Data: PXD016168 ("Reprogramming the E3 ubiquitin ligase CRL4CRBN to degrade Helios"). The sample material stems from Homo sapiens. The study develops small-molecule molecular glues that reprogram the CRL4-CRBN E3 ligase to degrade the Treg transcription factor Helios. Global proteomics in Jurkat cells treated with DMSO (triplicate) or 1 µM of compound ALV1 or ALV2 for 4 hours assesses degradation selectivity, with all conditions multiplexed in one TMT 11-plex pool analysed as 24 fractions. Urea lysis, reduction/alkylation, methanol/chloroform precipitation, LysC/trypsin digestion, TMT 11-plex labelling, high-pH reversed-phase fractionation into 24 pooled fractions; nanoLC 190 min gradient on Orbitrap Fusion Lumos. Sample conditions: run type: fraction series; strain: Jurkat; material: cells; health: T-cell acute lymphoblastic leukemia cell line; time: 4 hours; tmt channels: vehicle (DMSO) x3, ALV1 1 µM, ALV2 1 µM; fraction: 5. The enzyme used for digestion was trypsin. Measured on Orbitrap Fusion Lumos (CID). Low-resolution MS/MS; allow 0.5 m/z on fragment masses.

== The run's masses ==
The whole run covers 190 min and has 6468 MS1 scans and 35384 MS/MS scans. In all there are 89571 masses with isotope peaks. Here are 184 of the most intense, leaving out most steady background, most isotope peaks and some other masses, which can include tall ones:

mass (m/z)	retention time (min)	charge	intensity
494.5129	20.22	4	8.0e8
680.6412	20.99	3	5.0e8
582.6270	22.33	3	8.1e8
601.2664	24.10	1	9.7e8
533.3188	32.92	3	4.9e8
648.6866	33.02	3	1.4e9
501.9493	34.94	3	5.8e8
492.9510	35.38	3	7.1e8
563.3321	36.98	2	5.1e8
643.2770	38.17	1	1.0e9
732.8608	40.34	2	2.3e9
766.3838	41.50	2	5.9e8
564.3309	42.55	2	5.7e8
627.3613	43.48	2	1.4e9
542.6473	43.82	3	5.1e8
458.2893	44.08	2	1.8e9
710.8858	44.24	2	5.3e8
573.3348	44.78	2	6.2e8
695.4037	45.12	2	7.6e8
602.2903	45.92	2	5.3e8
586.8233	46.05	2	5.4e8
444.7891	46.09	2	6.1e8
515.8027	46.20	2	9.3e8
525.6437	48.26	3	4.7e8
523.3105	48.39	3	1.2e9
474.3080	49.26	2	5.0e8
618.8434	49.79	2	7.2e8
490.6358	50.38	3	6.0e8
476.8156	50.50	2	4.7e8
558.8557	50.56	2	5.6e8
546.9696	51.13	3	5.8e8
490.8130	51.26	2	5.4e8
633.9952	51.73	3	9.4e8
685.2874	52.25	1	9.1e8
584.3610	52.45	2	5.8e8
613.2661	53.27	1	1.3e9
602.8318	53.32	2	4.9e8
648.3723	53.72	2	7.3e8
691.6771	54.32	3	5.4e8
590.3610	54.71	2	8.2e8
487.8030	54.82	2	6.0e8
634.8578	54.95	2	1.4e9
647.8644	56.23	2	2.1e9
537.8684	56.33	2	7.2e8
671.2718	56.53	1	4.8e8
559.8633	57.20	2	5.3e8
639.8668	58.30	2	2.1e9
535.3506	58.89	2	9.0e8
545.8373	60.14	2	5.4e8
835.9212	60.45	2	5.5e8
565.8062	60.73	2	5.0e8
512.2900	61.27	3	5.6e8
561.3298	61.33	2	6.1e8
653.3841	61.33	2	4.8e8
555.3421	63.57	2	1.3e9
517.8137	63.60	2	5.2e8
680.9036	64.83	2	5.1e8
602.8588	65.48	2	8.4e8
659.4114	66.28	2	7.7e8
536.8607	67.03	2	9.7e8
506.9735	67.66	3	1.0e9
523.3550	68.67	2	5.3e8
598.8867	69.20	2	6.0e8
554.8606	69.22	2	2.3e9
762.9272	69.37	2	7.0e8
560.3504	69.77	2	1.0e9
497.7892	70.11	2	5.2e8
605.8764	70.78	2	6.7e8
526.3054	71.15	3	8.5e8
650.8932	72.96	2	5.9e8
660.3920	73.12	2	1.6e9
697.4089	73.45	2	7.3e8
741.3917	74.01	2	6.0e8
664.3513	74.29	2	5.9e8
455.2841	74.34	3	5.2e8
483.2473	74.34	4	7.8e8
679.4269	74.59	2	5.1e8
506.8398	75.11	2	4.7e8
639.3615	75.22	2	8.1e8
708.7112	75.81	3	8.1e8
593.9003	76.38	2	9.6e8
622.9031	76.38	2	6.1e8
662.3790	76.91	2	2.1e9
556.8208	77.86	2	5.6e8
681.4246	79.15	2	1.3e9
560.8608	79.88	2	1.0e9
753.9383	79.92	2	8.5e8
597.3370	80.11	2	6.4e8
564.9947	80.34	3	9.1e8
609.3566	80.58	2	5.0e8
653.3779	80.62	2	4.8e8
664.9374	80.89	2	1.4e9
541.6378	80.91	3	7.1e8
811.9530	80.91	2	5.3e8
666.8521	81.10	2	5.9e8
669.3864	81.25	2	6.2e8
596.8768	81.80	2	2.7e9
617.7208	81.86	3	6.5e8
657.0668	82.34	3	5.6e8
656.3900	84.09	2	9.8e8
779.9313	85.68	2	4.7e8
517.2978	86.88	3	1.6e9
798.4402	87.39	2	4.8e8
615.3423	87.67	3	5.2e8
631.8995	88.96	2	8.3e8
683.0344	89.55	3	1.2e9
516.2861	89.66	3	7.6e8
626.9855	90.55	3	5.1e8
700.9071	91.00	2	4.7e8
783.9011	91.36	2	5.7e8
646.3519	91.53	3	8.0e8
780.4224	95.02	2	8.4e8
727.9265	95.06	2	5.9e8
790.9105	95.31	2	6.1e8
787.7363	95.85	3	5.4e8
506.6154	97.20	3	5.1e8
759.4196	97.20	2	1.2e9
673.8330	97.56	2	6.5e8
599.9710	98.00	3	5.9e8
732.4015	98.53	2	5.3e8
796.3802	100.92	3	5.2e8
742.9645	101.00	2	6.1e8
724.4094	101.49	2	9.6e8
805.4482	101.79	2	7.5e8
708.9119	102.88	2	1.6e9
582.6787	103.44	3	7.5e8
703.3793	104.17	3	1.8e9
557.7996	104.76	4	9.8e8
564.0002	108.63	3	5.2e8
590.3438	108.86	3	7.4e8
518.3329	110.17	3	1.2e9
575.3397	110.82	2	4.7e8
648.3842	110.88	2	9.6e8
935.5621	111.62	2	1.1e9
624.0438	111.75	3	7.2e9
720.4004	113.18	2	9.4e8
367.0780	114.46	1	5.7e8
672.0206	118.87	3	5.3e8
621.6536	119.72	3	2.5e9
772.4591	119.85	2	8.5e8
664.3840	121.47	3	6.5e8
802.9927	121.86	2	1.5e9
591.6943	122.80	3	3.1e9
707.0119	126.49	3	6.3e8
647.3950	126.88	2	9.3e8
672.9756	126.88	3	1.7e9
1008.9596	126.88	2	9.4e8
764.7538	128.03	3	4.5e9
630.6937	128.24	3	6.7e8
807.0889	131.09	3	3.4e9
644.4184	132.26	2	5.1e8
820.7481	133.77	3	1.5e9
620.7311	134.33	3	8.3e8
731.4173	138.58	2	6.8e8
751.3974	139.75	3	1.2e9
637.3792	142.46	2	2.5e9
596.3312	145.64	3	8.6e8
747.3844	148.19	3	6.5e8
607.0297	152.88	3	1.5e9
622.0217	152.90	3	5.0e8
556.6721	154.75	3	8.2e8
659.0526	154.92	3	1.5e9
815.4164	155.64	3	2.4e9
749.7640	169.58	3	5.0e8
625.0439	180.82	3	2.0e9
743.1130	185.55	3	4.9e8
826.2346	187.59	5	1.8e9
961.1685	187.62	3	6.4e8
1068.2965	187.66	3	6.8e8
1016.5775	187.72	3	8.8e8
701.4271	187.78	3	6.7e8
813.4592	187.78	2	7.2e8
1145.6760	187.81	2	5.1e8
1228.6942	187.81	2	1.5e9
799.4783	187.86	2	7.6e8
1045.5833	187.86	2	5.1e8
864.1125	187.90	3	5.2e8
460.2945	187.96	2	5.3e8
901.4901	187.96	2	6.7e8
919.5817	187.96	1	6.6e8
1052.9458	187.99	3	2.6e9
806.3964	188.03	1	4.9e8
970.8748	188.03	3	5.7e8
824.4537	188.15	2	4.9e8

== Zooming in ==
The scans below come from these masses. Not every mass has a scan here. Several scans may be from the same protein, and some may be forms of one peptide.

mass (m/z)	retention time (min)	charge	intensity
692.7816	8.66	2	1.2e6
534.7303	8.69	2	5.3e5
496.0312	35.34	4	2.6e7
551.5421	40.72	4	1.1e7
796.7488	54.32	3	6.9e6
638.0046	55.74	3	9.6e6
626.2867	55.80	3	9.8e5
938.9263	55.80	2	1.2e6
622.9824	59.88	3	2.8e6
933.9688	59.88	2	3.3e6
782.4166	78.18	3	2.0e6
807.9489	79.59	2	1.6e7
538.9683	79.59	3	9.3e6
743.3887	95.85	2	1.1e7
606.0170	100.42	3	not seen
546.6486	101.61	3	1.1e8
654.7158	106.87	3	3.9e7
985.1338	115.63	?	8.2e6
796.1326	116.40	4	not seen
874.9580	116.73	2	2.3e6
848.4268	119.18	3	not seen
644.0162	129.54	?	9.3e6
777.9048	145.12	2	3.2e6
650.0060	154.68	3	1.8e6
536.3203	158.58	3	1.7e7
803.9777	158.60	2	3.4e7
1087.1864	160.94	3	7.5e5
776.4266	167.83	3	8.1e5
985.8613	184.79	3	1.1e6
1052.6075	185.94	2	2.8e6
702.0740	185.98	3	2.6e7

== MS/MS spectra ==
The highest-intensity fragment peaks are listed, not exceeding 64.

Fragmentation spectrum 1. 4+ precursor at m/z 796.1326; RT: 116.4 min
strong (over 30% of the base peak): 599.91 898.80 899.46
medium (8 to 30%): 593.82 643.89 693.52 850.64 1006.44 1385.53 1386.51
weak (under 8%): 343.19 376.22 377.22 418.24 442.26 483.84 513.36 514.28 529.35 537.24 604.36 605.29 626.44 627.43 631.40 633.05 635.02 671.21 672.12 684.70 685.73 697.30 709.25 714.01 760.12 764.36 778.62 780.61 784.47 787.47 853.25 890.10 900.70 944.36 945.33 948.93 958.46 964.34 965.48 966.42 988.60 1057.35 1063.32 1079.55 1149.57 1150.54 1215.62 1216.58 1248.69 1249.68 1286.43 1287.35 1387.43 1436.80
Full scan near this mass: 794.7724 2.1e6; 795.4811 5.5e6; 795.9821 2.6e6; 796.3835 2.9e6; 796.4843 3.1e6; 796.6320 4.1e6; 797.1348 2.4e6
Putative peptide: [TMT6plex]-C[Carbamidomethyl]FC[Carbamidomethyl]SC[Carbamidomethyl]INDVPPQYFQHLDHTGK[TMT6plex]
Confidence in the match: high, 99%
From: Protein transport protein Sec24C (SEC24C, P53992)
Annotated peaks:
- 899.46: y(6)
- 599.91: y(13)+++
- 898.80: y(13)++
- 643.89: b(8)++
- 1385.53: b(9)
- 1386.51: b(9) M+1
- 593.82: y(13)-H2O+++
- 850.64: y(12)++
- 1006.44: y(15)++
- 693.52: b(9)++
- 944.36: b(5)
- 376.22: y(1)
- 697.30: b(3)
- 945.33: b(5) M+1
- 1057.35: b(6)
- 1286.43: b(8)
- 537.24: b(2)

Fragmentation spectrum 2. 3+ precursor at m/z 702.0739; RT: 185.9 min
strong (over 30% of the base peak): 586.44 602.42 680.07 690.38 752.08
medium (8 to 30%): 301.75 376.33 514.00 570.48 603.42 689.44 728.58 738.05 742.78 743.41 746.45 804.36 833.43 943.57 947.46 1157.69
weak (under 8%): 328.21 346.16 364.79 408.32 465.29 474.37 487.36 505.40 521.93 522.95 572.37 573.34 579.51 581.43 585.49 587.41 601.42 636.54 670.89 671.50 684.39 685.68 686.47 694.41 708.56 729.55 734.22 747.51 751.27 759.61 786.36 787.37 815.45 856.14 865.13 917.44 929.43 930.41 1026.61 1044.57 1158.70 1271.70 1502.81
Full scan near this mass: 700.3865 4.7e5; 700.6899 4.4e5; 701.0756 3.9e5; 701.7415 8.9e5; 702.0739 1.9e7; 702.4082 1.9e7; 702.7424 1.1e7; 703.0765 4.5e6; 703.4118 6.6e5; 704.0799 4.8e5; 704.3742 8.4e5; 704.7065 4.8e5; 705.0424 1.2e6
Putative peptide: [TMT6plex]-SLGVLPFTLNSGSPEK[TMT6plex]
Confidence in the match: high, 99%
From: Condensin-2 complex subunit D3 (NCAPD3, P42695)
Annotated peaks:
- 602.42: y(3)
- 752.08: b(13)++
- 680.07: b(11)++
- 586.44: b(4)
- 570.48: b(9)-H2O++
- 743.41: b(13)-H2O++ or b(13)-NH3++
- 746.45: y(5)
- 301.75: y(3)++
- 603.42: y(3) M+1
- 689.44: y(4)
- 376.33: y(1)
- 1157.69: b(9)
- 947.46: y(7)
- 943.57: b(7)
- 833.43: y(6)
- 514.00: b(8)-H2O++
- 522.95: b(8)++
- 636.54: b(10)++
- 929.43: y(7)-H2O
- 865.13: b(15)++
- 1044.57: b(8)
- 1502.81: b(13)
- 670.89: b(11)-H2O++
- 815.45: y(6)-H2O
- 856.14: b(15)-H2O++
- 587.41: b(4) M+1
- 579.51: b(9)++
- 1271.70: b(10)
- 505.40: y(2)
- 1026.61: b(8)-H2O
- 930.41: y(7)-H2O M+1
- 747.51: y(5) M+1
- 1158.70: b(9) M+1
- 521.93: y(8)-H2O++
- 572.37: y(9)-H2O++
- 474.37: y(7)++
- 581.43: y(9)++

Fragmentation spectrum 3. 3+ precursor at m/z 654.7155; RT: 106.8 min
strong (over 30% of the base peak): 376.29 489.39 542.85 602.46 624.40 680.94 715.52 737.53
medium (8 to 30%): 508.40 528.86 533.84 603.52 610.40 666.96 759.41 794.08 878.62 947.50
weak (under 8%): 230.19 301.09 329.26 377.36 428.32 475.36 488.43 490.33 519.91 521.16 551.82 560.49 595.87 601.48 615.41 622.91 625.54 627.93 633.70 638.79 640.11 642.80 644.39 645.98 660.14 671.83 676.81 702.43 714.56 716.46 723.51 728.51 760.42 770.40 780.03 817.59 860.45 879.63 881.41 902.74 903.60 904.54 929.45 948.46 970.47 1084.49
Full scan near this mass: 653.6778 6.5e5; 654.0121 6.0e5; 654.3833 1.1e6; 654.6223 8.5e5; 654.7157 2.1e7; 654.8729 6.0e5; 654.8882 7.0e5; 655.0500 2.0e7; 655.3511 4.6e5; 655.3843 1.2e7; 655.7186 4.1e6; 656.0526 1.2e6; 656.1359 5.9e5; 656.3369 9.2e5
Putative peptide: [TMT6plex]-VVSEDTSHYILIK[TMT6plex]
Confidence in the match: high, 99%
From: DNA excision repair protein ERCC-5 (ERCC5, P28715)
Annotated peaks:
- 624.40: b(9)++
- 602.46: y(3)
- 680.94: b(10)++
- 542.85: b(8)++
- 737.53: b(11)++
- 715.52: y(4)
- 489.39: y(2)
- 376.29: y(1)
- 878.62: y(5)
- 533.84: b(8)-H2O++
- 947.50: b(7)
- 759.41: b(5)
- 794.08: b(12)++
- 508.40: y(6)++
- 603.52: y(3) M+1
- 929.45: b(7)-H2O
- 716.46: y(4) M+1
- 879.63: y(5) M+1
- 860.45: b(6)
- 615.41: b(9)-H2O++
- 428.32: b(2)
- 948.46: b(7) M+1
- 490.33: y(2) M+1
- 728.51: b(11)-H2O++
- 644.39: b(4)
- 1084.49: b(8)
- 760.42: b(5) M+1
- 671.83: b(10)-H2O++
- 817.59: y(12)++
- 377.36: y(1) M+1
- 329.26: b(1)

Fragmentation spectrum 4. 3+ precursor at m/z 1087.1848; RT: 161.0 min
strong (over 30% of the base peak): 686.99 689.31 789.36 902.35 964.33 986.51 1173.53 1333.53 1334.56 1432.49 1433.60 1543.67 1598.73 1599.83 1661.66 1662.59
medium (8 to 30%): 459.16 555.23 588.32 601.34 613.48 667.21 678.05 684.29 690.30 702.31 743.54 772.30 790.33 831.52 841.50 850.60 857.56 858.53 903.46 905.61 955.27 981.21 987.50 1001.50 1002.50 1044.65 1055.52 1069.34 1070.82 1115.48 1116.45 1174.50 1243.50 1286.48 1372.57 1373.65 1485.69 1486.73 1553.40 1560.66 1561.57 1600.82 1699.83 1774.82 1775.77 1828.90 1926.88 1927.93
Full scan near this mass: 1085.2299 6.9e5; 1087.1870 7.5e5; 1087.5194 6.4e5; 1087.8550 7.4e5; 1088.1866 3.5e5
Putative peptide: [TMT6plex]-ASAETPAEEQELLTQVC[Carbamidomethyl]GDVLSTC[Carbamidomethyl]EHR
Confidence in the match: high, 99%
From: Condensin-2 complex subunit D3 (NCAPD3, P42695)
Annotated peaks:
- 686.99: b(11)++
- 689.31: b(5)
- 1333.53: y(11)
- 789.36: y(6)
- 1334.56: y(11) M+1
- 964.33: b(16)++
- 902.35: y(7)
- 1432.49: y(12)
- 1661.66: y(14)
- 986.51: b(8)
- 1173.53: y(10)
- 1543.67: b(26)++
- 1662.59: y(14) M+1
- 1598.73: b(13)
- 1433.60: y(12) M+1
- 1116.45: y(9)
- 690.30: b(5) M+1
- 850.60: b(14)++
- 1115.48: b(9)
- 903.46: y(7) M+1
- 1485.69: b(12)
- 1372.57: b(11)
- 987.50: b(8) M+1
- 790.33: y(6) M+1
- 588.32: b(4)
- 1560.66: y(13)
- 1001.50: y(8)
- 1486.73: b(12) M+1
- 702.31: y(5)
- 1373.65: b(11) M+1
- 1243.50: b(10)
- 1561.57: y(13) M+1
- 743.54: b(12)++
- 1699.83: b(14)
- 684.29: y(5)-H2O
- 1927.93: b(16) M+1
- 841.50: b(14)-H2O++
- 667.21: y(11)++ or y(17)-H2O+++
- 1174.50: y(10) M+1
- 831.52: y(14)++
- 1774.82: y(15)
- 1926.88: b(16)
- 905.61: b(15)-H2O++
- 459.16: b(3)
- 601.34: y(4)
- 1286.48: y(22)++
- 1775.77: y(15) M+1

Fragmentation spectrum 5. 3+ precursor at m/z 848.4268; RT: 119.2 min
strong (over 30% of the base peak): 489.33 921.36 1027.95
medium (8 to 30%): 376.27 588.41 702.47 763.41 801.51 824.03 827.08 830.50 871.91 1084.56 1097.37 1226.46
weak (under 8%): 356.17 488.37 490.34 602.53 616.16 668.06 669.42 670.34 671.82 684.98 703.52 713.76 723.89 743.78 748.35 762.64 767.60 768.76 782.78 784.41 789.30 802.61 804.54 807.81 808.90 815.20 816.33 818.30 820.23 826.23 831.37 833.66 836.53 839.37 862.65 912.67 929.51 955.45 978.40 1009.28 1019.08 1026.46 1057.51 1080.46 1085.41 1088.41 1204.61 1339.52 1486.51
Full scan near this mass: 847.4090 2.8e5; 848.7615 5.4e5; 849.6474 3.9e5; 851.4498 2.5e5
Putative peptide: NPGVGNGDDEAAELM[Oxidation]QQVNVLK[TMT6plex]
Confidence in the match: high, 99%
From: Microtubule-associated protein RP/EB family member 1 (MAPRE1, Q15691)
Annotated peaks:
- 1027.95: b(20)++
- 921.36: b(18)++
- 489.33: y(2)
- 702.47: y(4)
- 376.27: y(1)
- 801.51: y(5)
- 1226.46: b(13)
- 1084.56: b(21)++
- 588.41: y(3)
- 1097.37: b(12)
- 871.91: b(17)++
- 1339.52: b(14)
- 929.51: y(6)
- 1026.46: b(11)
- 490.34: y(2) M+1
- 826.23: b(9)
- 807.81: b(16)++
- 1486.51: b(15)
- 978.40: b(19)++
- 703.52: y(4) M+1
- 955.45: b(10)
- 1204.61: y(8)
- 802.61: y(5) M+1
- 723.89: y(10)++
- 743.78: b(15)++

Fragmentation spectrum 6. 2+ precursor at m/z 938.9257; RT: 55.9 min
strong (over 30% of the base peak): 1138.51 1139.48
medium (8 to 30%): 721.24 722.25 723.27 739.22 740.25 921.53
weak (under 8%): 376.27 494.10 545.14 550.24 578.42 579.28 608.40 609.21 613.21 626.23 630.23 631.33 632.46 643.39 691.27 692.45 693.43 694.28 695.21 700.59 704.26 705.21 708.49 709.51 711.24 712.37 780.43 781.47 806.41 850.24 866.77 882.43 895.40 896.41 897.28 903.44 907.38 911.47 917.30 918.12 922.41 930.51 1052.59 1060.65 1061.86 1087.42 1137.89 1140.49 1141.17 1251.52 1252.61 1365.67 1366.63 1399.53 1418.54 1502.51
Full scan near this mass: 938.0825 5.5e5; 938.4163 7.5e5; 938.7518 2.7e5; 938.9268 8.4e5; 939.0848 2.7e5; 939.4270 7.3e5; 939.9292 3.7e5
Putative peptide: C[Carbamidomethyl]TSYNIPC[Carbamidomethyl]TSDMAK[TMT6plex]
Confidence in the match: high, 99%
From: Protein transport protein Sec24C (SEC24C, P53992)
Annotated peaks:
- 1138.51: y(8)
- 722.25: b(6)-NH3
- 739.22: b(6)
- 723.27: b(6)-NH3 M+1
- 721.24: b(6)-H2O
- 1251.52: y(9)
- 1365.67: y(10)
- 780.43: y(5)
- 376.27: y(1)
- 693.43: y(4)
- 711.24: a(6)

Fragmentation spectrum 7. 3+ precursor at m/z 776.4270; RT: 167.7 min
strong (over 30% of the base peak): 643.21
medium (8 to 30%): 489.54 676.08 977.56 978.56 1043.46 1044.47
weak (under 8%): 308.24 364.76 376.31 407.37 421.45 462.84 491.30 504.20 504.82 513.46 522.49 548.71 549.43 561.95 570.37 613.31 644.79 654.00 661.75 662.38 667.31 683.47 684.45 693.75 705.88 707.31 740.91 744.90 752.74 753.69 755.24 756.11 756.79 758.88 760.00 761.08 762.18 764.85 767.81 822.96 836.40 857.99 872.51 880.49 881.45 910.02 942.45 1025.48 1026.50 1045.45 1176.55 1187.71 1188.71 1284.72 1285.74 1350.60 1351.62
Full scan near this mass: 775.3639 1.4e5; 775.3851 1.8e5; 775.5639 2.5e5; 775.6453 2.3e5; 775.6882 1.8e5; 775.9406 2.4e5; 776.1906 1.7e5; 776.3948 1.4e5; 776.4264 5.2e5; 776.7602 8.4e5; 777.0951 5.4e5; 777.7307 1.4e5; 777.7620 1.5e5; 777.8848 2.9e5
Putative peptide: [TMT6plex]-N[Deamidated]HMDITTPPLPPVAPEVLR
Confidence in the match: fairly high, 90%
From: Constitutive coactivator of PPAR-gamma-like protein 1 (FAM120A, Q9NZB2)
Annotated peaks:
- 643.21: y(12)++
- 1043.46: b(7)
- 489.54: y(9)++
- 1044.47: b(7) M+1
- 676.08: b(10)++
- 977.56: y(9)
- 1025.48: b(7)-H2O
- 1350.60: b(10)
- 1284.72: y(12)
- 364.76: b(4)++
- 880.49: y(8)
- 881.45: y(8) M+1
- 1187.71: y(11)

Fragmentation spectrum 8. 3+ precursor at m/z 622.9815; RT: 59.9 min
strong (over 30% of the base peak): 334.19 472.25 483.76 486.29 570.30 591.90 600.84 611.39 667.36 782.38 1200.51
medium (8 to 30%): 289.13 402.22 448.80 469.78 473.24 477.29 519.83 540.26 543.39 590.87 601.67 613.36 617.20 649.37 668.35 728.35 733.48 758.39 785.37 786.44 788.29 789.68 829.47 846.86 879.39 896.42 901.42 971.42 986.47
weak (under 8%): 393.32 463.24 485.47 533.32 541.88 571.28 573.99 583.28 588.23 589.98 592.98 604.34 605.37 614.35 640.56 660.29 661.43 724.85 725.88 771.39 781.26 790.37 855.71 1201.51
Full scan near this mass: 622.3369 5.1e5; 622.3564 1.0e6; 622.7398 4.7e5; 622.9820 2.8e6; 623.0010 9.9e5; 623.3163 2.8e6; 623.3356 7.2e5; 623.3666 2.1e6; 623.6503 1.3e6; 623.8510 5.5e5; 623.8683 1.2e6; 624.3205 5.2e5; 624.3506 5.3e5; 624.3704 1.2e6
Putative peptide: [TMT6plex]-TGPQN[Deamidated]GWNDPPALNR
Confidence in the match: fairly high, 95%
From: Protein transport protein Sec31A (SEC31A, O94979)
Annotated peaks:
- 667.36: y(6)
- 334.19: y(6)++
- 486.29: b(7)++
- 600.84: b(9)++
- 782.38: y(7)
- 570.30: y(5)
- 591.90: b(9)-H2O++
- 1200.51: b(9)
- 785.37: b(6)
- 896.42: y(8)
- 617.20: precursor-H2O+++
- 733.48: b(12)++
- 613.36: b(4)
- 402.22: y(3)
- 649.37: y(6)-H2O or b(10)++
- 971.42: b(7)
- 543.39: b(8)++
- 668.35: y(6) M+1
- 289.13: y(2)
- 448.80: y(8)++
- 473.24: y(4)
- 477.29: b(7)-H2O++
- 846.86: b(14)++
- 879.39: y(8)-NH3
- 728.35: b(5)
- 786.44: b(6) M+1
- 614.35: b(4) M+1
- 1201.51: b(9) M+1
- 541.88: y(9)++
- 571.28: y(5) M+1

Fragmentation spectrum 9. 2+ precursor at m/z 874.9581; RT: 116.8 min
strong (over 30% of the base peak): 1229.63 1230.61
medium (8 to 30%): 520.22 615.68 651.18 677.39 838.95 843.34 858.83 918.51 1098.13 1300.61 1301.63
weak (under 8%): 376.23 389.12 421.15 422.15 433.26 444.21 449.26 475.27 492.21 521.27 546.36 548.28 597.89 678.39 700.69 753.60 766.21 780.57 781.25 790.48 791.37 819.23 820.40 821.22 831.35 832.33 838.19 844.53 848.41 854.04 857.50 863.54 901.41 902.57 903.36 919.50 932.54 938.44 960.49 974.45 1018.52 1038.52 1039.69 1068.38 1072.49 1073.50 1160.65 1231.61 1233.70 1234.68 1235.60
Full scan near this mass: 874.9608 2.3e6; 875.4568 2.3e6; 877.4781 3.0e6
Putative peptide: FAMVAPDVQIEDGK[TMT6plex]
Confidence in the match: high, 99%
From: SUMO-activating enzyme subunit 2 (UBA2, Q9UBT2)
Annotated peaks:
- 1229.63: y(9)
- 615.68: y(9)++
- 651.18: y(10)++
- 520.22: b(5)
- 677.39: y(4)
- 1300.61: y(10)
- 918.51: y(6)
- 421.15: a(4)
- 492.21: a(5)
- 831.35: b(8)
- 790.48: y(5)
- 449.26: b(4)
- 548.28: y(3)
- 832.33: b(8) M+1
- 376.23: y(1)
- 433.26: y(2)
- 901.41: y(6)-NH3
- 1072.49: b(10)

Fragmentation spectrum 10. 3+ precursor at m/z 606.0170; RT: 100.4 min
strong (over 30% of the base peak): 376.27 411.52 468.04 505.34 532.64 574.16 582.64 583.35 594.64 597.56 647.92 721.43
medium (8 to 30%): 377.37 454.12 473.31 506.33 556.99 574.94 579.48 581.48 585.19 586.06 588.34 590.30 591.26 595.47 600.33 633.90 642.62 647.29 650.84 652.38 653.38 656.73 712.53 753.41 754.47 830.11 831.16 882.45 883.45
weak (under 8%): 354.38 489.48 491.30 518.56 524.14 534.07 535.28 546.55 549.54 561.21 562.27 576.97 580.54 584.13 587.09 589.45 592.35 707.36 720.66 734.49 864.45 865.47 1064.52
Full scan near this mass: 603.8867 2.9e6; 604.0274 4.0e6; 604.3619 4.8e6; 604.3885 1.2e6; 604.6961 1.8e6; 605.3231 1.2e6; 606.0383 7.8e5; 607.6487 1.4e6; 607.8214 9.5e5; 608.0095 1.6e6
Putative peptide: [TMT6plex]-HVLQNLETFEK[TMT6plex]
Confidence in the match: high, 99%
From: Mdm2-binding protein (MTBP, Q96DY7)
Annotated peaks:
- 532.64: b(7)++
- 505.34: y(2)
- 468.04: b(6)++
- 376.27: y(1)
- 582.64: b(8)++
- 411.52: b(5)++
- 753.41: y(4)
- 652.38: y(3)
- 506.33: y(2) M+1
- 656.73: b(9)++
- 377.37: y(1) M+1
- 600.33: precursor-H2O+++
- 882.45: y(5)
- 579.48: b(3)
- 864.45: y(5)-H2O
- 707.36: b(4)
- 354.38: b(4)++
- 580.54: b(3) M+1

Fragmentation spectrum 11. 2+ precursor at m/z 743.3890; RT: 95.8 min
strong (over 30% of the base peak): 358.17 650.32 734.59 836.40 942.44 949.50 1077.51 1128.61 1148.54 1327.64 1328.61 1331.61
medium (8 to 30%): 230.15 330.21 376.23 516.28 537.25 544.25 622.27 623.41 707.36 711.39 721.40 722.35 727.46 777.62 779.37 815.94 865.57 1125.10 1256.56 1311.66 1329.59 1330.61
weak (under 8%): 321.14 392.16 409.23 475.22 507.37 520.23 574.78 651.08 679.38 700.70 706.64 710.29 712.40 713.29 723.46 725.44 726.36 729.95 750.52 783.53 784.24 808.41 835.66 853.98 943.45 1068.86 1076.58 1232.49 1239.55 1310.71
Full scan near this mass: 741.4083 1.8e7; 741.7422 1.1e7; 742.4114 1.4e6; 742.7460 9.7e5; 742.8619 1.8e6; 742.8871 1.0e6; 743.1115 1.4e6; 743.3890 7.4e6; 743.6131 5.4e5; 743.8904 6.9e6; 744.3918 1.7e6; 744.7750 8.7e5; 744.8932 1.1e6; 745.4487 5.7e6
Putative peptide: [TMT6plex]-QWYEIQAYR
Confidence in the match: high, 99%
From: Fanconi anemia group J protein (BRIP1, Q9BX63)
Annotated peaks:
- 836.40: b(4)
- 1128.61: y(8)
- 650.32: y(5)
- 942.44: y(7)
- 734.59: precursor-H2O++
- 358.17: b(1)
- 1148.54: b(7)
- 1077.51: b(6)
- 949.50: b(5)
- 707.36: b(3)
- 544.25: b(2)
- 1311.66: b(8)
- 779.37: y(6)
- 330.21: a(1)
- 516.28: a(2)
- 537.25: y(4)
- 679.38: a(3)
- 321.14: y(2)-NH3
- 808.41: a(4)
- 409.23: y(3)
- 392.16: y(3)-NH3
- 520.23: y(4)-NH3
- 943.45: y(7) M+1

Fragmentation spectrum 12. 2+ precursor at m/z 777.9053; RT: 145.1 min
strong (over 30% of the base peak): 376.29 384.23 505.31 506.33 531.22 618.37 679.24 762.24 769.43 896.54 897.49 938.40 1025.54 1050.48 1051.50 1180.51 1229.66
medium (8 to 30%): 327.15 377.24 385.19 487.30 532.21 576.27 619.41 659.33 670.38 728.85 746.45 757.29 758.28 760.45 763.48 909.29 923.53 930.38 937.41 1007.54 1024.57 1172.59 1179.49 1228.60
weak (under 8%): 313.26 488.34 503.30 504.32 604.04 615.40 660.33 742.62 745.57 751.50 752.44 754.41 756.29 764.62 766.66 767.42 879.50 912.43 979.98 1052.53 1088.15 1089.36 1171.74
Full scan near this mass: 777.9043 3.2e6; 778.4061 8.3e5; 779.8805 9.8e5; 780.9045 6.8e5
Putative peptide: [Acetyl]-GVQGFQDYIEK[TMT6plex]
Confidence in the match: high, 99%
From: Constitutive coactivator of PPAR-gamma-like protein 1 (FAM120A, Q9NZB2)
Annotated peaks:
- 505.31: y(2)
- 679.24: y(9)++
- 376.29: y(1)
- 384.23: b(4)
- 506.33: y(2) M+1
- 618.37: y(3)
- 531.22: b(5)
- 1050.48: b(9)
- 896.54: y(5)
- 728.85: y(10)++
- 937.41: b(8)
- 1024.57: y(6)
- 377.24: y(1) M+1
- 385.19: b(4) M+1
- 757.29: b(7)-NH3
- 1228.60: y(8)
- 1007.54: y(6)-NH3
- 327.15: b(3)
- 1179.49: b(10)
- 659.33: b(6)
- 487.30: y(2)-H2O
- 758.28: b(7)-NH3 M+1
- 756.29: b(7)-H2O
- 503.30: a(5)
- 1171.74: y(7)
- 879.50: y(5)-NH3

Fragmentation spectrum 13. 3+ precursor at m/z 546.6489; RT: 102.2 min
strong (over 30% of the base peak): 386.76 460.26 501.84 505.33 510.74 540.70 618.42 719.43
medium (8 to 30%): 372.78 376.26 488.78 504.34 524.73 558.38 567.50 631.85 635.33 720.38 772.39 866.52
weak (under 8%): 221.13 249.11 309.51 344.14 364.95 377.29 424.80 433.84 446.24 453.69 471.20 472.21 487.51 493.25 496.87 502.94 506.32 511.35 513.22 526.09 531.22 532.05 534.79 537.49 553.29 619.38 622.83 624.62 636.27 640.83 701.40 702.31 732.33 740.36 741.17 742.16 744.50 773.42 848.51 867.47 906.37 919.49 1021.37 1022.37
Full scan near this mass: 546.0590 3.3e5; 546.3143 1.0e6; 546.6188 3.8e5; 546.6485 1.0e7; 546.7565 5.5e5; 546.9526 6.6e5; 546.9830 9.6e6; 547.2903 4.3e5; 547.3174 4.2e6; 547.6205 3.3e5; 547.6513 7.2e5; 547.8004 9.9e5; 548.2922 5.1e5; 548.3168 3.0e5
Putative peptide: [TMT6plex]-EIYHFTLEK[TMT6plex]
Confidence in the match: high, 99%
From: COP9 signalosome complex subunit 4 (COPS4, Q9BT78)
Annotated peaks:
- 540.70: precursor-H2O+++
- 386.76: b(4)++
- 719.43: y(4)
- 510.74: b(6)++
- 460.26: b(5)++
- 501.84: b(6)-H2O++ or y(6)++
- 505.33: y(2)
- 618.42: y(3)
- 772.39: b(4)
- 376.26: y(1)
- 635.33: b(3)
- 558.38: b(7)-H2O++
- 567.50: b(7)++
- 866.52: y(5)
- 720.38: y(4) M+1
- 424.80: y(5)-H2O++
- 433.84: y(5)++
- 636.27: b(3) M+1
- 506.32: y(2) M+1
- 622.83: b(8)-H2O++
- 773.42: b(4) M+1
- 619.38: y(3) M+1
- 867.47: y(5) M+1
- 701.40: y(4)-H2O
- 377.29: y(1) M+1
- 919.49: b(5)

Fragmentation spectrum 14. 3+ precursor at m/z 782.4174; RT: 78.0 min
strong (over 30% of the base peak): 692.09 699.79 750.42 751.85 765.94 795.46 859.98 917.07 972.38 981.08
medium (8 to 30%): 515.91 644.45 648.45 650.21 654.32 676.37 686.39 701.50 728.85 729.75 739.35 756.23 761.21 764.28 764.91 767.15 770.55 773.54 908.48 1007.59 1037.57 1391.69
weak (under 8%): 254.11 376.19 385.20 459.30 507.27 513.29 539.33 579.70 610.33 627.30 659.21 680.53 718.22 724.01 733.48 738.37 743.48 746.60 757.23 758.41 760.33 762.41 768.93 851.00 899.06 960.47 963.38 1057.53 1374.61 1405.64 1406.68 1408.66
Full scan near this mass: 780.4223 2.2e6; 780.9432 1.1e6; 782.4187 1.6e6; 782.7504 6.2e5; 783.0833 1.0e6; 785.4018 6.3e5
Putative peptide: ASLLQNESTNEQLQIHYK[TMT6plex]
Confidence in the match: high, 99%
From: COP9 signalosome complex subunit 4 (COPS4, Q9BT78)
Annotated peaks:
- 917.07: y(13)++
- 751.85: y(10)++
- 795.46: y(11)++
- 981.08: y(14)++
- 859.98: y(12)++
- 692.09: y(15)+++
- 756.23: b(7)
- 701.50: y(9)++
- 729.75: y(16)+++
- 1037.57: y(15)++
- 739.35: b(7)-NH3
- 644.45: y(8)++
- 676.37: y(3)
- 654.32: y(14)+++
- 515.91: y(6)++
- 539.33: y(2)
- 851.00: y(12)-H2O++
- 376.19: y(1)
- 610.33: b(6)-NH3
- 385.20: b(4)
- 513.29: b(5)
- 254.11: b(3)-H2O
- 459.30: y(5)++
- 627.30: b(6)
- 738.37: b(7)-H2O
- 757.23: b(7) M+1

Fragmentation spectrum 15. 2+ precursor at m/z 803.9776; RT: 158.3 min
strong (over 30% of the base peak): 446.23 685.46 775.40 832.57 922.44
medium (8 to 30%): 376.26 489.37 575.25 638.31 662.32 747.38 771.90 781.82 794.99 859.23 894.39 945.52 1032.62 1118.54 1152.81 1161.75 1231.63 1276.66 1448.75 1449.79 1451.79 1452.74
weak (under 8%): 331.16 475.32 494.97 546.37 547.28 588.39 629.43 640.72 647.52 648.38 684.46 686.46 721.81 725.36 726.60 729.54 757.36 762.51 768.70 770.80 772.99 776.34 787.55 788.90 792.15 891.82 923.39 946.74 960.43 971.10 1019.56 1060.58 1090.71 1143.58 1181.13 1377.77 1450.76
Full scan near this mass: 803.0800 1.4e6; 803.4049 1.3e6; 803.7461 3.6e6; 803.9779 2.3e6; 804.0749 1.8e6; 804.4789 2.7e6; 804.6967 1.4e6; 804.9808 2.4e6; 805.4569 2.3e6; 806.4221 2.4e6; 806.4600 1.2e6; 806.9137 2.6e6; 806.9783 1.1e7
Putative peptide: [TMT6plex]-TDESLFPVLK[TMT6plex]
Confidence in the match: high, 99%
From: DNA excision repair protein ERCC-5 (ERCC5, P28715)
Annotated peaks:
- 685.46: y(4)
- 922.44: b(6)
- 775.40: b(5)
- 832.57: y(5)
- 446.23: b(2)
- 489.37: y(2)
- 1161.75: y(8)
- 376.26: y(1)
- 1032.62: y(7)
- 794.99: precursor-H2O++
- 1231.63: b(9)
- 575.25: b(3)
- 662.32: b(4)
- 747.38: a(5)
- 1118.54: b(8)
- 945.52: y(6)
- 1276.66: y(9)
- 757.36: b(5)-H2O
- 923.39: b(6) M+1
- 547.28: a(3)
- 588.39: y(3)
- 1019.56: b(7)
- 686.46: y(4) M+1
- 1143.58: y(8)-H2O
- 331.16: b(1)
- 776.34: b(5) M+1

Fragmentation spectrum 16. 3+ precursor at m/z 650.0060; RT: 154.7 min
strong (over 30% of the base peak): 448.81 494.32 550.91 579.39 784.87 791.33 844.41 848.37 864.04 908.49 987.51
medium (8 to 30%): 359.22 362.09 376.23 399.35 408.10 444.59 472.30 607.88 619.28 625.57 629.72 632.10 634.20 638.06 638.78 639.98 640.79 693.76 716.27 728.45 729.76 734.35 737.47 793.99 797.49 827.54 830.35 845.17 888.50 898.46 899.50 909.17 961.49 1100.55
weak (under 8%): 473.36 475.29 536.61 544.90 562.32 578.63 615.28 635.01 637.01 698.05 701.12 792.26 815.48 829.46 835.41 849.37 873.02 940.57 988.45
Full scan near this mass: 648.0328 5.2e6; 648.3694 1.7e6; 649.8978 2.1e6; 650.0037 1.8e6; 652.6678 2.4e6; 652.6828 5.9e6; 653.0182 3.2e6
Putative peptide: [TMT6plex]-GITNLC[Carbamidomethyl]VIGGDGSLTGAN
Confidence in the match: high, 99%
From: ATP-dependent 6-phosphofructokinase, liver type (PFKL, P17858) (or a close relative)
Annotated peaks:
- 550.91: b(8)++
- 494.32: b(7)++
- 908.49: b(17)++
- 848.37: y(10)
- 579.39: b(9)++
- 844.41: b(15)++
- 987.51: b(7)
- 791.33: y(9)
- 864.04: b(16)-H2O++
- 784.87: b(14)-H2O++
- 961.49: y(11)
- 899.50: b(17)-H2O++
- 607.88: b(10)++
- 888.50: b(6)
- 728.45: b(5)
- 619.28: y(7)
- 362.09: y(4)
- 793.99: b(14)++
- 1100.55: b(8)
- 830.35: y(10)-H2O
- 737.47: b(13)++
- 716.27: y(8)-H2O
- 693.76: b(12)++
- 734.35: y(8)
- 835.41: b(15)-H2O++
- 792.26: y(9) M+1
- 475.29: y(5)
- 988.45: b(7) M+1
- 849.37: y(10) M+1
- 615.28: b(4)
- 873.02: b(16)++
- 562.32: y(6)

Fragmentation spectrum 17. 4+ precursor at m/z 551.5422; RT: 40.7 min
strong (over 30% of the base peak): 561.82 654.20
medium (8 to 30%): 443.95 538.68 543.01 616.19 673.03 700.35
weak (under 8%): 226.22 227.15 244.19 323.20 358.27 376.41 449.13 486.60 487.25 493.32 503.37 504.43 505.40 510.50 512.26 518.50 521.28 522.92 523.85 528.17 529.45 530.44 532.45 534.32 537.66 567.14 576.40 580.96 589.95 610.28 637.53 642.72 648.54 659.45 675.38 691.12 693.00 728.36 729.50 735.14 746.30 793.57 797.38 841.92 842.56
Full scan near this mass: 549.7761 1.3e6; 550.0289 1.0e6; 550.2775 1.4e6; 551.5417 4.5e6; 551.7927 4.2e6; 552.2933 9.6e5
Putative peptide: [TMT6plex]-DSLNEAWADLLELLDTR
Confidence in the match: fairly high, 90%
From: Spectrin beta chain, non-erythrocytic 2 (SPTBN2, O15020)
Annotated peaks:
- 616.19: b(9)++
- 673.03: y(11)++ or b(10)++
- 659.45: b(4)

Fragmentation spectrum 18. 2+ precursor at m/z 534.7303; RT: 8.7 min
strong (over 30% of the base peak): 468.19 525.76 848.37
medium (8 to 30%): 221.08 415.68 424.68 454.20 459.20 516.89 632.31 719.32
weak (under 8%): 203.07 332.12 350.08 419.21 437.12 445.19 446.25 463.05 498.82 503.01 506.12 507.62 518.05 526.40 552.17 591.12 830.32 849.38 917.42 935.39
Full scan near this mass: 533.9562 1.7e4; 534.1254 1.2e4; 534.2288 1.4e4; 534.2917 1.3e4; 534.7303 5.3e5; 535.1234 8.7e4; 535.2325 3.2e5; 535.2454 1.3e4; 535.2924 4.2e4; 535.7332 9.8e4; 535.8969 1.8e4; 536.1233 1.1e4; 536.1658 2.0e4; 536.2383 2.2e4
Putative peptide: [TMT6plex]-TDADSESD
Confidence in the match: high, 99%
From: TATA-binding protein-associated factor 2N (TAF15, Q92804)
Annotated peaks:
- 525.76: precursor-H2O++
- 848.37: b(6)
- 221.08: y(2)
- 632.31: b(4)
- 719.32: b(5)
- 935.39: b(7)
- 437.12: y(4)
- 830.32: b(6)-H2O
- 350.08: y(3)
- 419.21: y(4)-H2O
- 332.12: y(3)-H2O
- 203.07: y(2)-H2O
- 849.38: b(6) M+1
- 917.42: b(7)-H2O

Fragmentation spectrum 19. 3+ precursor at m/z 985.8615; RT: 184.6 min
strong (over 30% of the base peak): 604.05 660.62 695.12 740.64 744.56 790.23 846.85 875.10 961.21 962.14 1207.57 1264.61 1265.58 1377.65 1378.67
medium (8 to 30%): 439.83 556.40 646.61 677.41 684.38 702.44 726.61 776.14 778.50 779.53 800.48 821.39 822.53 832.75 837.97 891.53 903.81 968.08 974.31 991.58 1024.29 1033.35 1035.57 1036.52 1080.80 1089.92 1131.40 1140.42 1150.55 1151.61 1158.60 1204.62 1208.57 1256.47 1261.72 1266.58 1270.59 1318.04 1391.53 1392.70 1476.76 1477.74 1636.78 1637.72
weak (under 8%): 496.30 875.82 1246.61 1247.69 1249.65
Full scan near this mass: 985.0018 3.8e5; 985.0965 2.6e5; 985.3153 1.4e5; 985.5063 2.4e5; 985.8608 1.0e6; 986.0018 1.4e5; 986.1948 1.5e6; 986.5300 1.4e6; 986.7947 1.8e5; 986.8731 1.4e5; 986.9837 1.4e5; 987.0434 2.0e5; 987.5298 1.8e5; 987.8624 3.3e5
Putative peptide: [TMT6plex]-NLVQHGITNLC[Carbamidomethyl]VIGGDGSLTGANIFR
Confidence in the match: high, 99%
From: ATP-dependent 6-phosphofructokinase, liver type (PFKL, P17858)
Annotated peaks:
- 790.23: b(12)++
- 846.85: b(13)++
- 1264.61: y(13)
- 1265.58: y(13) M+1
- 740.64: b(11)++
- 660.62: b(10)++
- 961.21: b(16)++
- 604.05: b(9)++
- 875.10: b(14)++
- 1377.65: y(14)
- 1378.67: y(14) M+1
- 1207.57: y(12)
- 1208.57: y(12) M+1
- 1035.57: y(10)
- 1140.42: b(20)++
- 677.41: y(6)
- 1089.92: b(19)++
- 778.50: y(7)
- 1204.62: b(22)++
- 1033.35: b(18)++
- 1036.52: y(10) M+1
- 903.81: b(15)++
- 684.38: b(4)
- 1391.53: b(25)++
- 1080.80: b(19)-H2O++
- 439.83: b(6)++
- 1318.04: b(24)++
- 891.53: y(8)
- 837.97: b(13)-NH3++ or b(13)-H2O++
- 821.39: b(5)
- 1476.76: y(15)
- 1477.74: y(15) M+1
- 779.53: y(7) M+1
- 1150.55: y(11)
- 991.58: b(7)
- 556.40: b(3)
- 1151.61: y(11) M+1
- 1636.78: y(16)
- 875.82: y(17)++
- 1247.69: y(13)-NH3
- 496.30: b(7)++
- 1249.65: y(24)++
- 1246.61: y(13)-H2O

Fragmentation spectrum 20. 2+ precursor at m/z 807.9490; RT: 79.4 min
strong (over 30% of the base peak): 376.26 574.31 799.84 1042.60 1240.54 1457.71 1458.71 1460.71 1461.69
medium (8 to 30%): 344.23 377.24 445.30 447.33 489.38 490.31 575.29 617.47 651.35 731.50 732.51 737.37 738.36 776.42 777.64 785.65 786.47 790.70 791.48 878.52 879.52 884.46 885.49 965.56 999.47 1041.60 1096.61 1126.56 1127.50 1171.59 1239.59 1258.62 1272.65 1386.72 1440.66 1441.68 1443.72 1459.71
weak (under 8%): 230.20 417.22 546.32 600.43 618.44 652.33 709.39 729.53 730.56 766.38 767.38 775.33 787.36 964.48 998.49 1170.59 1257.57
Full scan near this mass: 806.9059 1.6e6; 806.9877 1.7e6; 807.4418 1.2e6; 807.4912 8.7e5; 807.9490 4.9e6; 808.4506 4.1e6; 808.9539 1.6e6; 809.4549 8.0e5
Putative peptide: [TMT6plex]-NTEYFNQLK[TMT6plex]
Confidence in the match: high, 99%
From: Cytosolic 5'-nucleotidase 3A (NT5C3A, Q9H0P0)
Annotated peaks:
- 799.84: precursor-NH3++
- 376.26: y(1)
- 574.31: b(3)
- 737.37: b(4)
- 731.50: y(4)
- 1041.60: y(6)
- 489.38: y(2)
- 878.52: y(5)
- 738.36: b(4) M+1
- 1126.56: b(7)
- 344.23: b(1)
- 884.46: b(5)
- 377.24: y(1) M+1
- 1239.59: b(8)
- 617.47: y(3)
- 445.30: b(2)
- 998.49: b(6)
- 546.32: a(3)
- 709.39: a(4)
- 1170.59: y(7)
- 600.43: y(3)-NH3
- 417.22: a(2)

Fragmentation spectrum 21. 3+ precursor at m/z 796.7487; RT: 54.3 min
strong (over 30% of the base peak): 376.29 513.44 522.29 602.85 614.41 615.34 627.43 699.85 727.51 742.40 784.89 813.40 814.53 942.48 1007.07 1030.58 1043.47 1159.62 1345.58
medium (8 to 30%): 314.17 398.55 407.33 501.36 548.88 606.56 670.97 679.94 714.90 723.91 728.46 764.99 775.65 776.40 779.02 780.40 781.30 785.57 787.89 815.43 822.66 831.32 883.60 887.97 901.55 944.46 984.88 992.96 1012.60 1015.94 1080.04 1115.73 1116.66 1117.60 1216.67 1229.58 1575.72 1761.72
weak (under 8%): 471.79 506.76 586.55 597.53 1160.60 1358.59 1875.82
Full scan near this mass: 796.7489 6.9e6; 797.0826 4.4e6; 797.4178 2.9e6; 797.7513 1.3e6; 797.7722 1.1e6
Putative peptide: [TMT6plex]-GTILISSEEGETEAN[Deamidated]NHK[TMT6plex]
Confidence in the match: fairly high, 95%
From: SUMO-activating enzyme subunit 2 (UBA2, Q9UBT2)
Annotated peaks:
- 727.51: b(5)
- 614.41: b(4)
- 376.29: y(1)
- 1159.62: b(9)
- 813.40: y(5)
- 513.44: y(2)
- 742.40: y(4)
- 1007.07: b(17)++
- 1345.58: b(11)
- 1030.58: b(8)
- 942.48: y(6)
- 522.29: y(7)++
- 627.43: y(3)
- 1043.47: y(7)
- 407.33: y(5)++
- 501.36: b(3)
- 779.02: y(12)-H2O++
- 1229.58: y(9)
- 831.32: y(13)++
- 1761.72: b(15)
- 1575.72: b(13)
- 679.94: y(10)++
- 901.55: b(7)
- 1216.67: b(10)
- 314.17: y(3)++
- 670.97: y(10)-H2O++
- 787.89: y(12)++
- 723.91: b(12)++
- 728.46: b(5) M+1
- 883.60: b(7)-H2O
- 887.97: y(14)++
- 944.46: y(15)++
- 1012.60: b(8)-H2O
- 714.90: b(12)-H2O++
- 471.79: y(6)++
- 1160.60: b(9) M+1
- 1875.82: b(16)
- 1358.59: y(10)

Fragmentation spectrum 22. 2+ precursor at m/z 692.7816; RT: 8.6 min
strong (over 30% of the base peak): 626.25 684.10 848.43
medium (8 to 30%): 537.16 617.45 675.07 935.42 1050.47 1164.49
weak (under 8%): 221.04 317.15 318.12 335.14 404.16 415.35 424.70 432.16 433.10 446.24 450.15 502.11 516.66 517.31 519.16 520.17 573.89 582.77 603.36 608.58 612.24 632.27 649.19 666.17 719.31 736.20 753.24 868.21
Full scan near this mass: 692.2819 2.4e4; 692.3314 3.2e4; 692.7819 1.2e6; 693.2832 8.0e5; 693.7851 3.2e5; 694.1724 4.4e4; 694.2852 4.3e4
Against scan 18, this peptide measures about 316.10 Da heavier. The two peak together, so the shorter may have broken off the longer in the ion source. Recurring here: scan 18's b(4), b(5), b(6), b(7) and y(2). Moved by the same mass: scan 18's y(3) to 666.17 (y(6) here), y(4) to 753.24 (y(7) here).
Putative peptide: [TMT6plex]-TDADSESDNSD
Confidence in the match: high, 99%
From: TATA-binding protein-associated factor 2N (TAF15, Q92804)
Annotated peaks:
- 684.10: precursor-H2O++
- 848.43: b(6)
- 537.16: y(5)
- 1164.49: b(9)
- 1050.47: b(8)
- 935.42: b(7)
- 632.27: b(4)
- 666.17: y(6)
- 520.17: y(5)-NH3
- 719.31: b(5)
- 753.24: y(7)
- 517.31: b(3)
- 317.15: y(3)-H2O
- 519.16: y(5)-H2O
- 221.04: y(2)
- 335.14: y(3)
- 450.15: y(4)
- 446.24: b(2)

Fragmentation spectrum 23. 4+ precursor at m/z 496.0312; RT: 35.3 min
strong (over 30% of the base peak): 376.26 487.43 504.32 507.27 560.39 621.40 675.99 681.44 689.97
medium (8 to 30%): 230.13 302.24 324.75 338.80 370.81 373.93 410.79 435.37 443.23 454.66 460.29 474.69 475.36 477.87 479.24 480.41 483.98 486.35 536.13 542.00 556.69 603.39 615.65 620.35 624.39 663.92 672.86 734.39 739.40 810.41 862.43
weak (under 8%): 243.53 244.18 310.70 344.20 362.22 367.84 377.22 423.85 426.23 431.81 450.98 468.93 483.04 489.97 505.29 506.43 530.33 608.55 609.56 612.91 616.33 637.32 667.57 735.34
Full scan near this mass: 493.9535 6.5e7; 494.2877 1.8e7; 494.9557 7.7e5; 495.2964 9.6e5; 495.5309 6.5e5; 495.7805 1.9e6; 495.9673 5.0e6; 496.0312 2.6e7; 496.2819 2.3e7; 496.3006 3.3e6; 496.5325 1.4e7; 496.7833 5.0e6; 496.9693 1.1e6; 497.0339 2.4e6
Putative peptide: [TMT6plex]-NYLNQHIEHVQK[TMT6plex]
Confidence in the match: high, 99%
From: DNA excision repair protein ERCC-5 (ERCC5, P28715)
Annotated peaks:
- 689.97: b(9)++
- 560.39: y(7)++
- 504.32: y(2)
- 681.44: y(9)++
- 376.26: y(1)
- 507.27: b(2)
- 621.40: b(8)++
- 620.35: b(3)
- 302.24: y(3)++
- 734.39: b(4)
- 370.81: y(4)++
- 603.39: y(3)
- 862.43: b(5)
- 739.40: b(10)++
- 486.35: y(2)-H2O
- 435.37: y(5)++
- 624.39: y(8)++
- 556.69: b(7)++
- 479.24: a(2)
- 505.29: y(2) M+1
- 344.20: b(1)
- 735.34: b(4) M+1
- 377.22: y(1) M+1

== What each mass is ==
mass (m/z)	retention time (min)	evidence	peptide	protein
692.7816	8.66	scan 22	[TMT6plex]-TDADSESDNSD	TAF15
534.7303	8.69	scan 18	[TMT6plex]-TDADSESD	TAF15
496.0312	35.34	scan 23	[TMT6plex]-NYLNQHIEHVQK[TMT6plex]	ERCC5
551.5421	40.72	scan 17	[TMT6plex]-DSLNEAWADLLELLDTR	SPTBN2
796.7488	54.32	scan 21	[TMT6plex]-GTILISSEEGETEAN[Deamidated]NHK[TMT6plex]	UBA2
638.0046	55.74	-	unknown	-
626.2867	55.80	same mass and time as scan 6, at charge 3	C[Carbamidomethyl]TSYNIPC[Carbamidomethyl]TSDMAK[TMT6plex]	SEC24C
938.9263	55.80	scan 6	C[Carbamidomethyl]TSYNIPC[Carbamidomethyl]TSDMAK[TMT6plex]	SEC24C
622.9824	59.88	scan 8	[TMT6plex]-TGPQN[Deamidated]GWNDPPALNR	SEC31A
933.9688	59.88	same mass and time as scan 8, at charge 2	[TMT6plex]-TGPQN[Deamidated]GWNDPPALNR	SEC31A
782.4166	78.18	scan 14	ASLLQNESTNEQLQIHYK[TMT6plex]	COPS4
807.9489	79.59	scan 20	[TMT6plex]-NTEYFNQLK[TMT6plex]	NT5C3A
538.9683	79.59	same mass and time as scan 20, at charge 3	[TMT6plex]-NTEYFNQLK[TMT6plex]	NT5C3A
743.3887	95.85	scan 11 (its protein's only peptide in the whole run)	[TMT6plex]-QWYEIQAYR	BRIP1 (rests on one peptide)
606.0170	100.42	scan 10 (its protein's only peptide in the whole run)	[TMT6plex]-HVLQNLETFEK[TMT6plex]	MTBP (rests on one peptide)
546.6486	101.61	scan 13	[TMT6plex]-EIYHFTLEK[TMT6plex]	COPS4
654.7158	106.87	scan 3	[TMT6plex]-VVSEDTSHYILIK[TMT6plex]	ERCC5
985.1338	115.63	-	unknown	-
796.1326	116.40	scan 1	[TMT6plex]-C[Carbamidomethyl]FC[Carbamidomethyl]SC[Carbamidomethyl]INDVPPQYFQHLDHTGK[TMT6plex]	SEC24C
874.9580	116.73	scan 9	FAMVAPDVQIEDGK[TMT6plex]	UBA2
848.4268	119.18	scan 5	NPGVGNGDDEAAELM[Oxidation]QQVNVLK[TMT6plex]	MAPRE1
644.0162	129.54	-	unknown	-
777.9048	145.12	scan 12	[Acetyl]-GVQGFQDYIEK[TMT6plex]	FAM120A
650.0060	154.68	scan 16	[TMT6plex]-GITNLC[Carbamidomethyl]VIGGDGSLTGAN	PFKL (or a close relative)
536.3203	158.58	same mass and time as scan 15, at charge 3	[TMT6plex]-TDESLFPVLK[TMT6plex]	ERCC5
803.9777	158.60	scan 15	[TMT6plex]-TDESLFPVLK[TMT6plex]	ERCC5
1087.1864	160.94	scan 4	[TMT6plex]-ASAETPAEEQELLTQVC[Carbamidomethyl]GDVLSTC[Carbamidomethyl]EHR	NCAPD3
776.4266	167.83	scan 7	[TMT6plex]-N[Deamidated]HMDITTPPLPPVAPEVLR	FAM120A
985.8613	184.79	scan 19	[TMT6plex]-NLVQHGITNLC[Carbamidomethyl]VIGGDGSLTGANIFR	PFKL
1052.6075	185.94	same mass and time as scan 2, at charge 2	[TMT6plex]-SLGVLPFTLNSGSPEK[TMT6plex]	NCAPD3
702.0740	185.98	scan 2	[TMT6plex]-SLGVLPFTLNSGSPEK[TMT6plex]	NCAPD3

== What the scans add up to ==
- Scans 1 and 6: 2 peptides of Protein transport protein Sec24C (SEC24C, P53992). These scans cover residues 376-389 and 448-469 of its 1094 residues.
- Scans 2 and 4: 2 peptides of Condensin-2 complex subunit D3 (NCAPD3, P42695). These scans cover residues 808-834 and 1372-1387 of its 1498 residues.
- Scans 3, 15 and 23: 3 peptides of DNA excision repair protein ERCC-5 (ERCC5, P28715). These scans cover residues 241-252, 281-293 and 973-982 of its 1186 residues.
- Scans 7 and 12: 2 peptides of Constitutive coactivator of PPAR-gamma-like protein 1 (FAM120A, Q9NZB2). These scans cover residues 2-12 and 539-557 of its 1118 residues.
- Scans 9 and 21: 2 peptides of SUMO-activating enzyme subunit 2 (UBA2, Q9UBT2). These scans cover residues 473-504 of its 640 residues.
- Scans 13 and 14: 2 peptides of COP9 signalosome complex subunit 4 (COPS4, Q9BT78). These scans cover residues 83-91 and 171-188 of its 406 residues.
- Scans 16 and 19: 2 peptides of ATP-dependent 6-phosphofructokinase, liver type (PFKL, P17858). These scans cover residues 104-129 of its 780 residues. 1 of the peptides could also come from a close relative.
- Scans 18 and 22: 2 peptides of TATA-binding protein-associated factor 2N (TAF15, Q92804). These scans cover residues 222-232 of its 592 residues.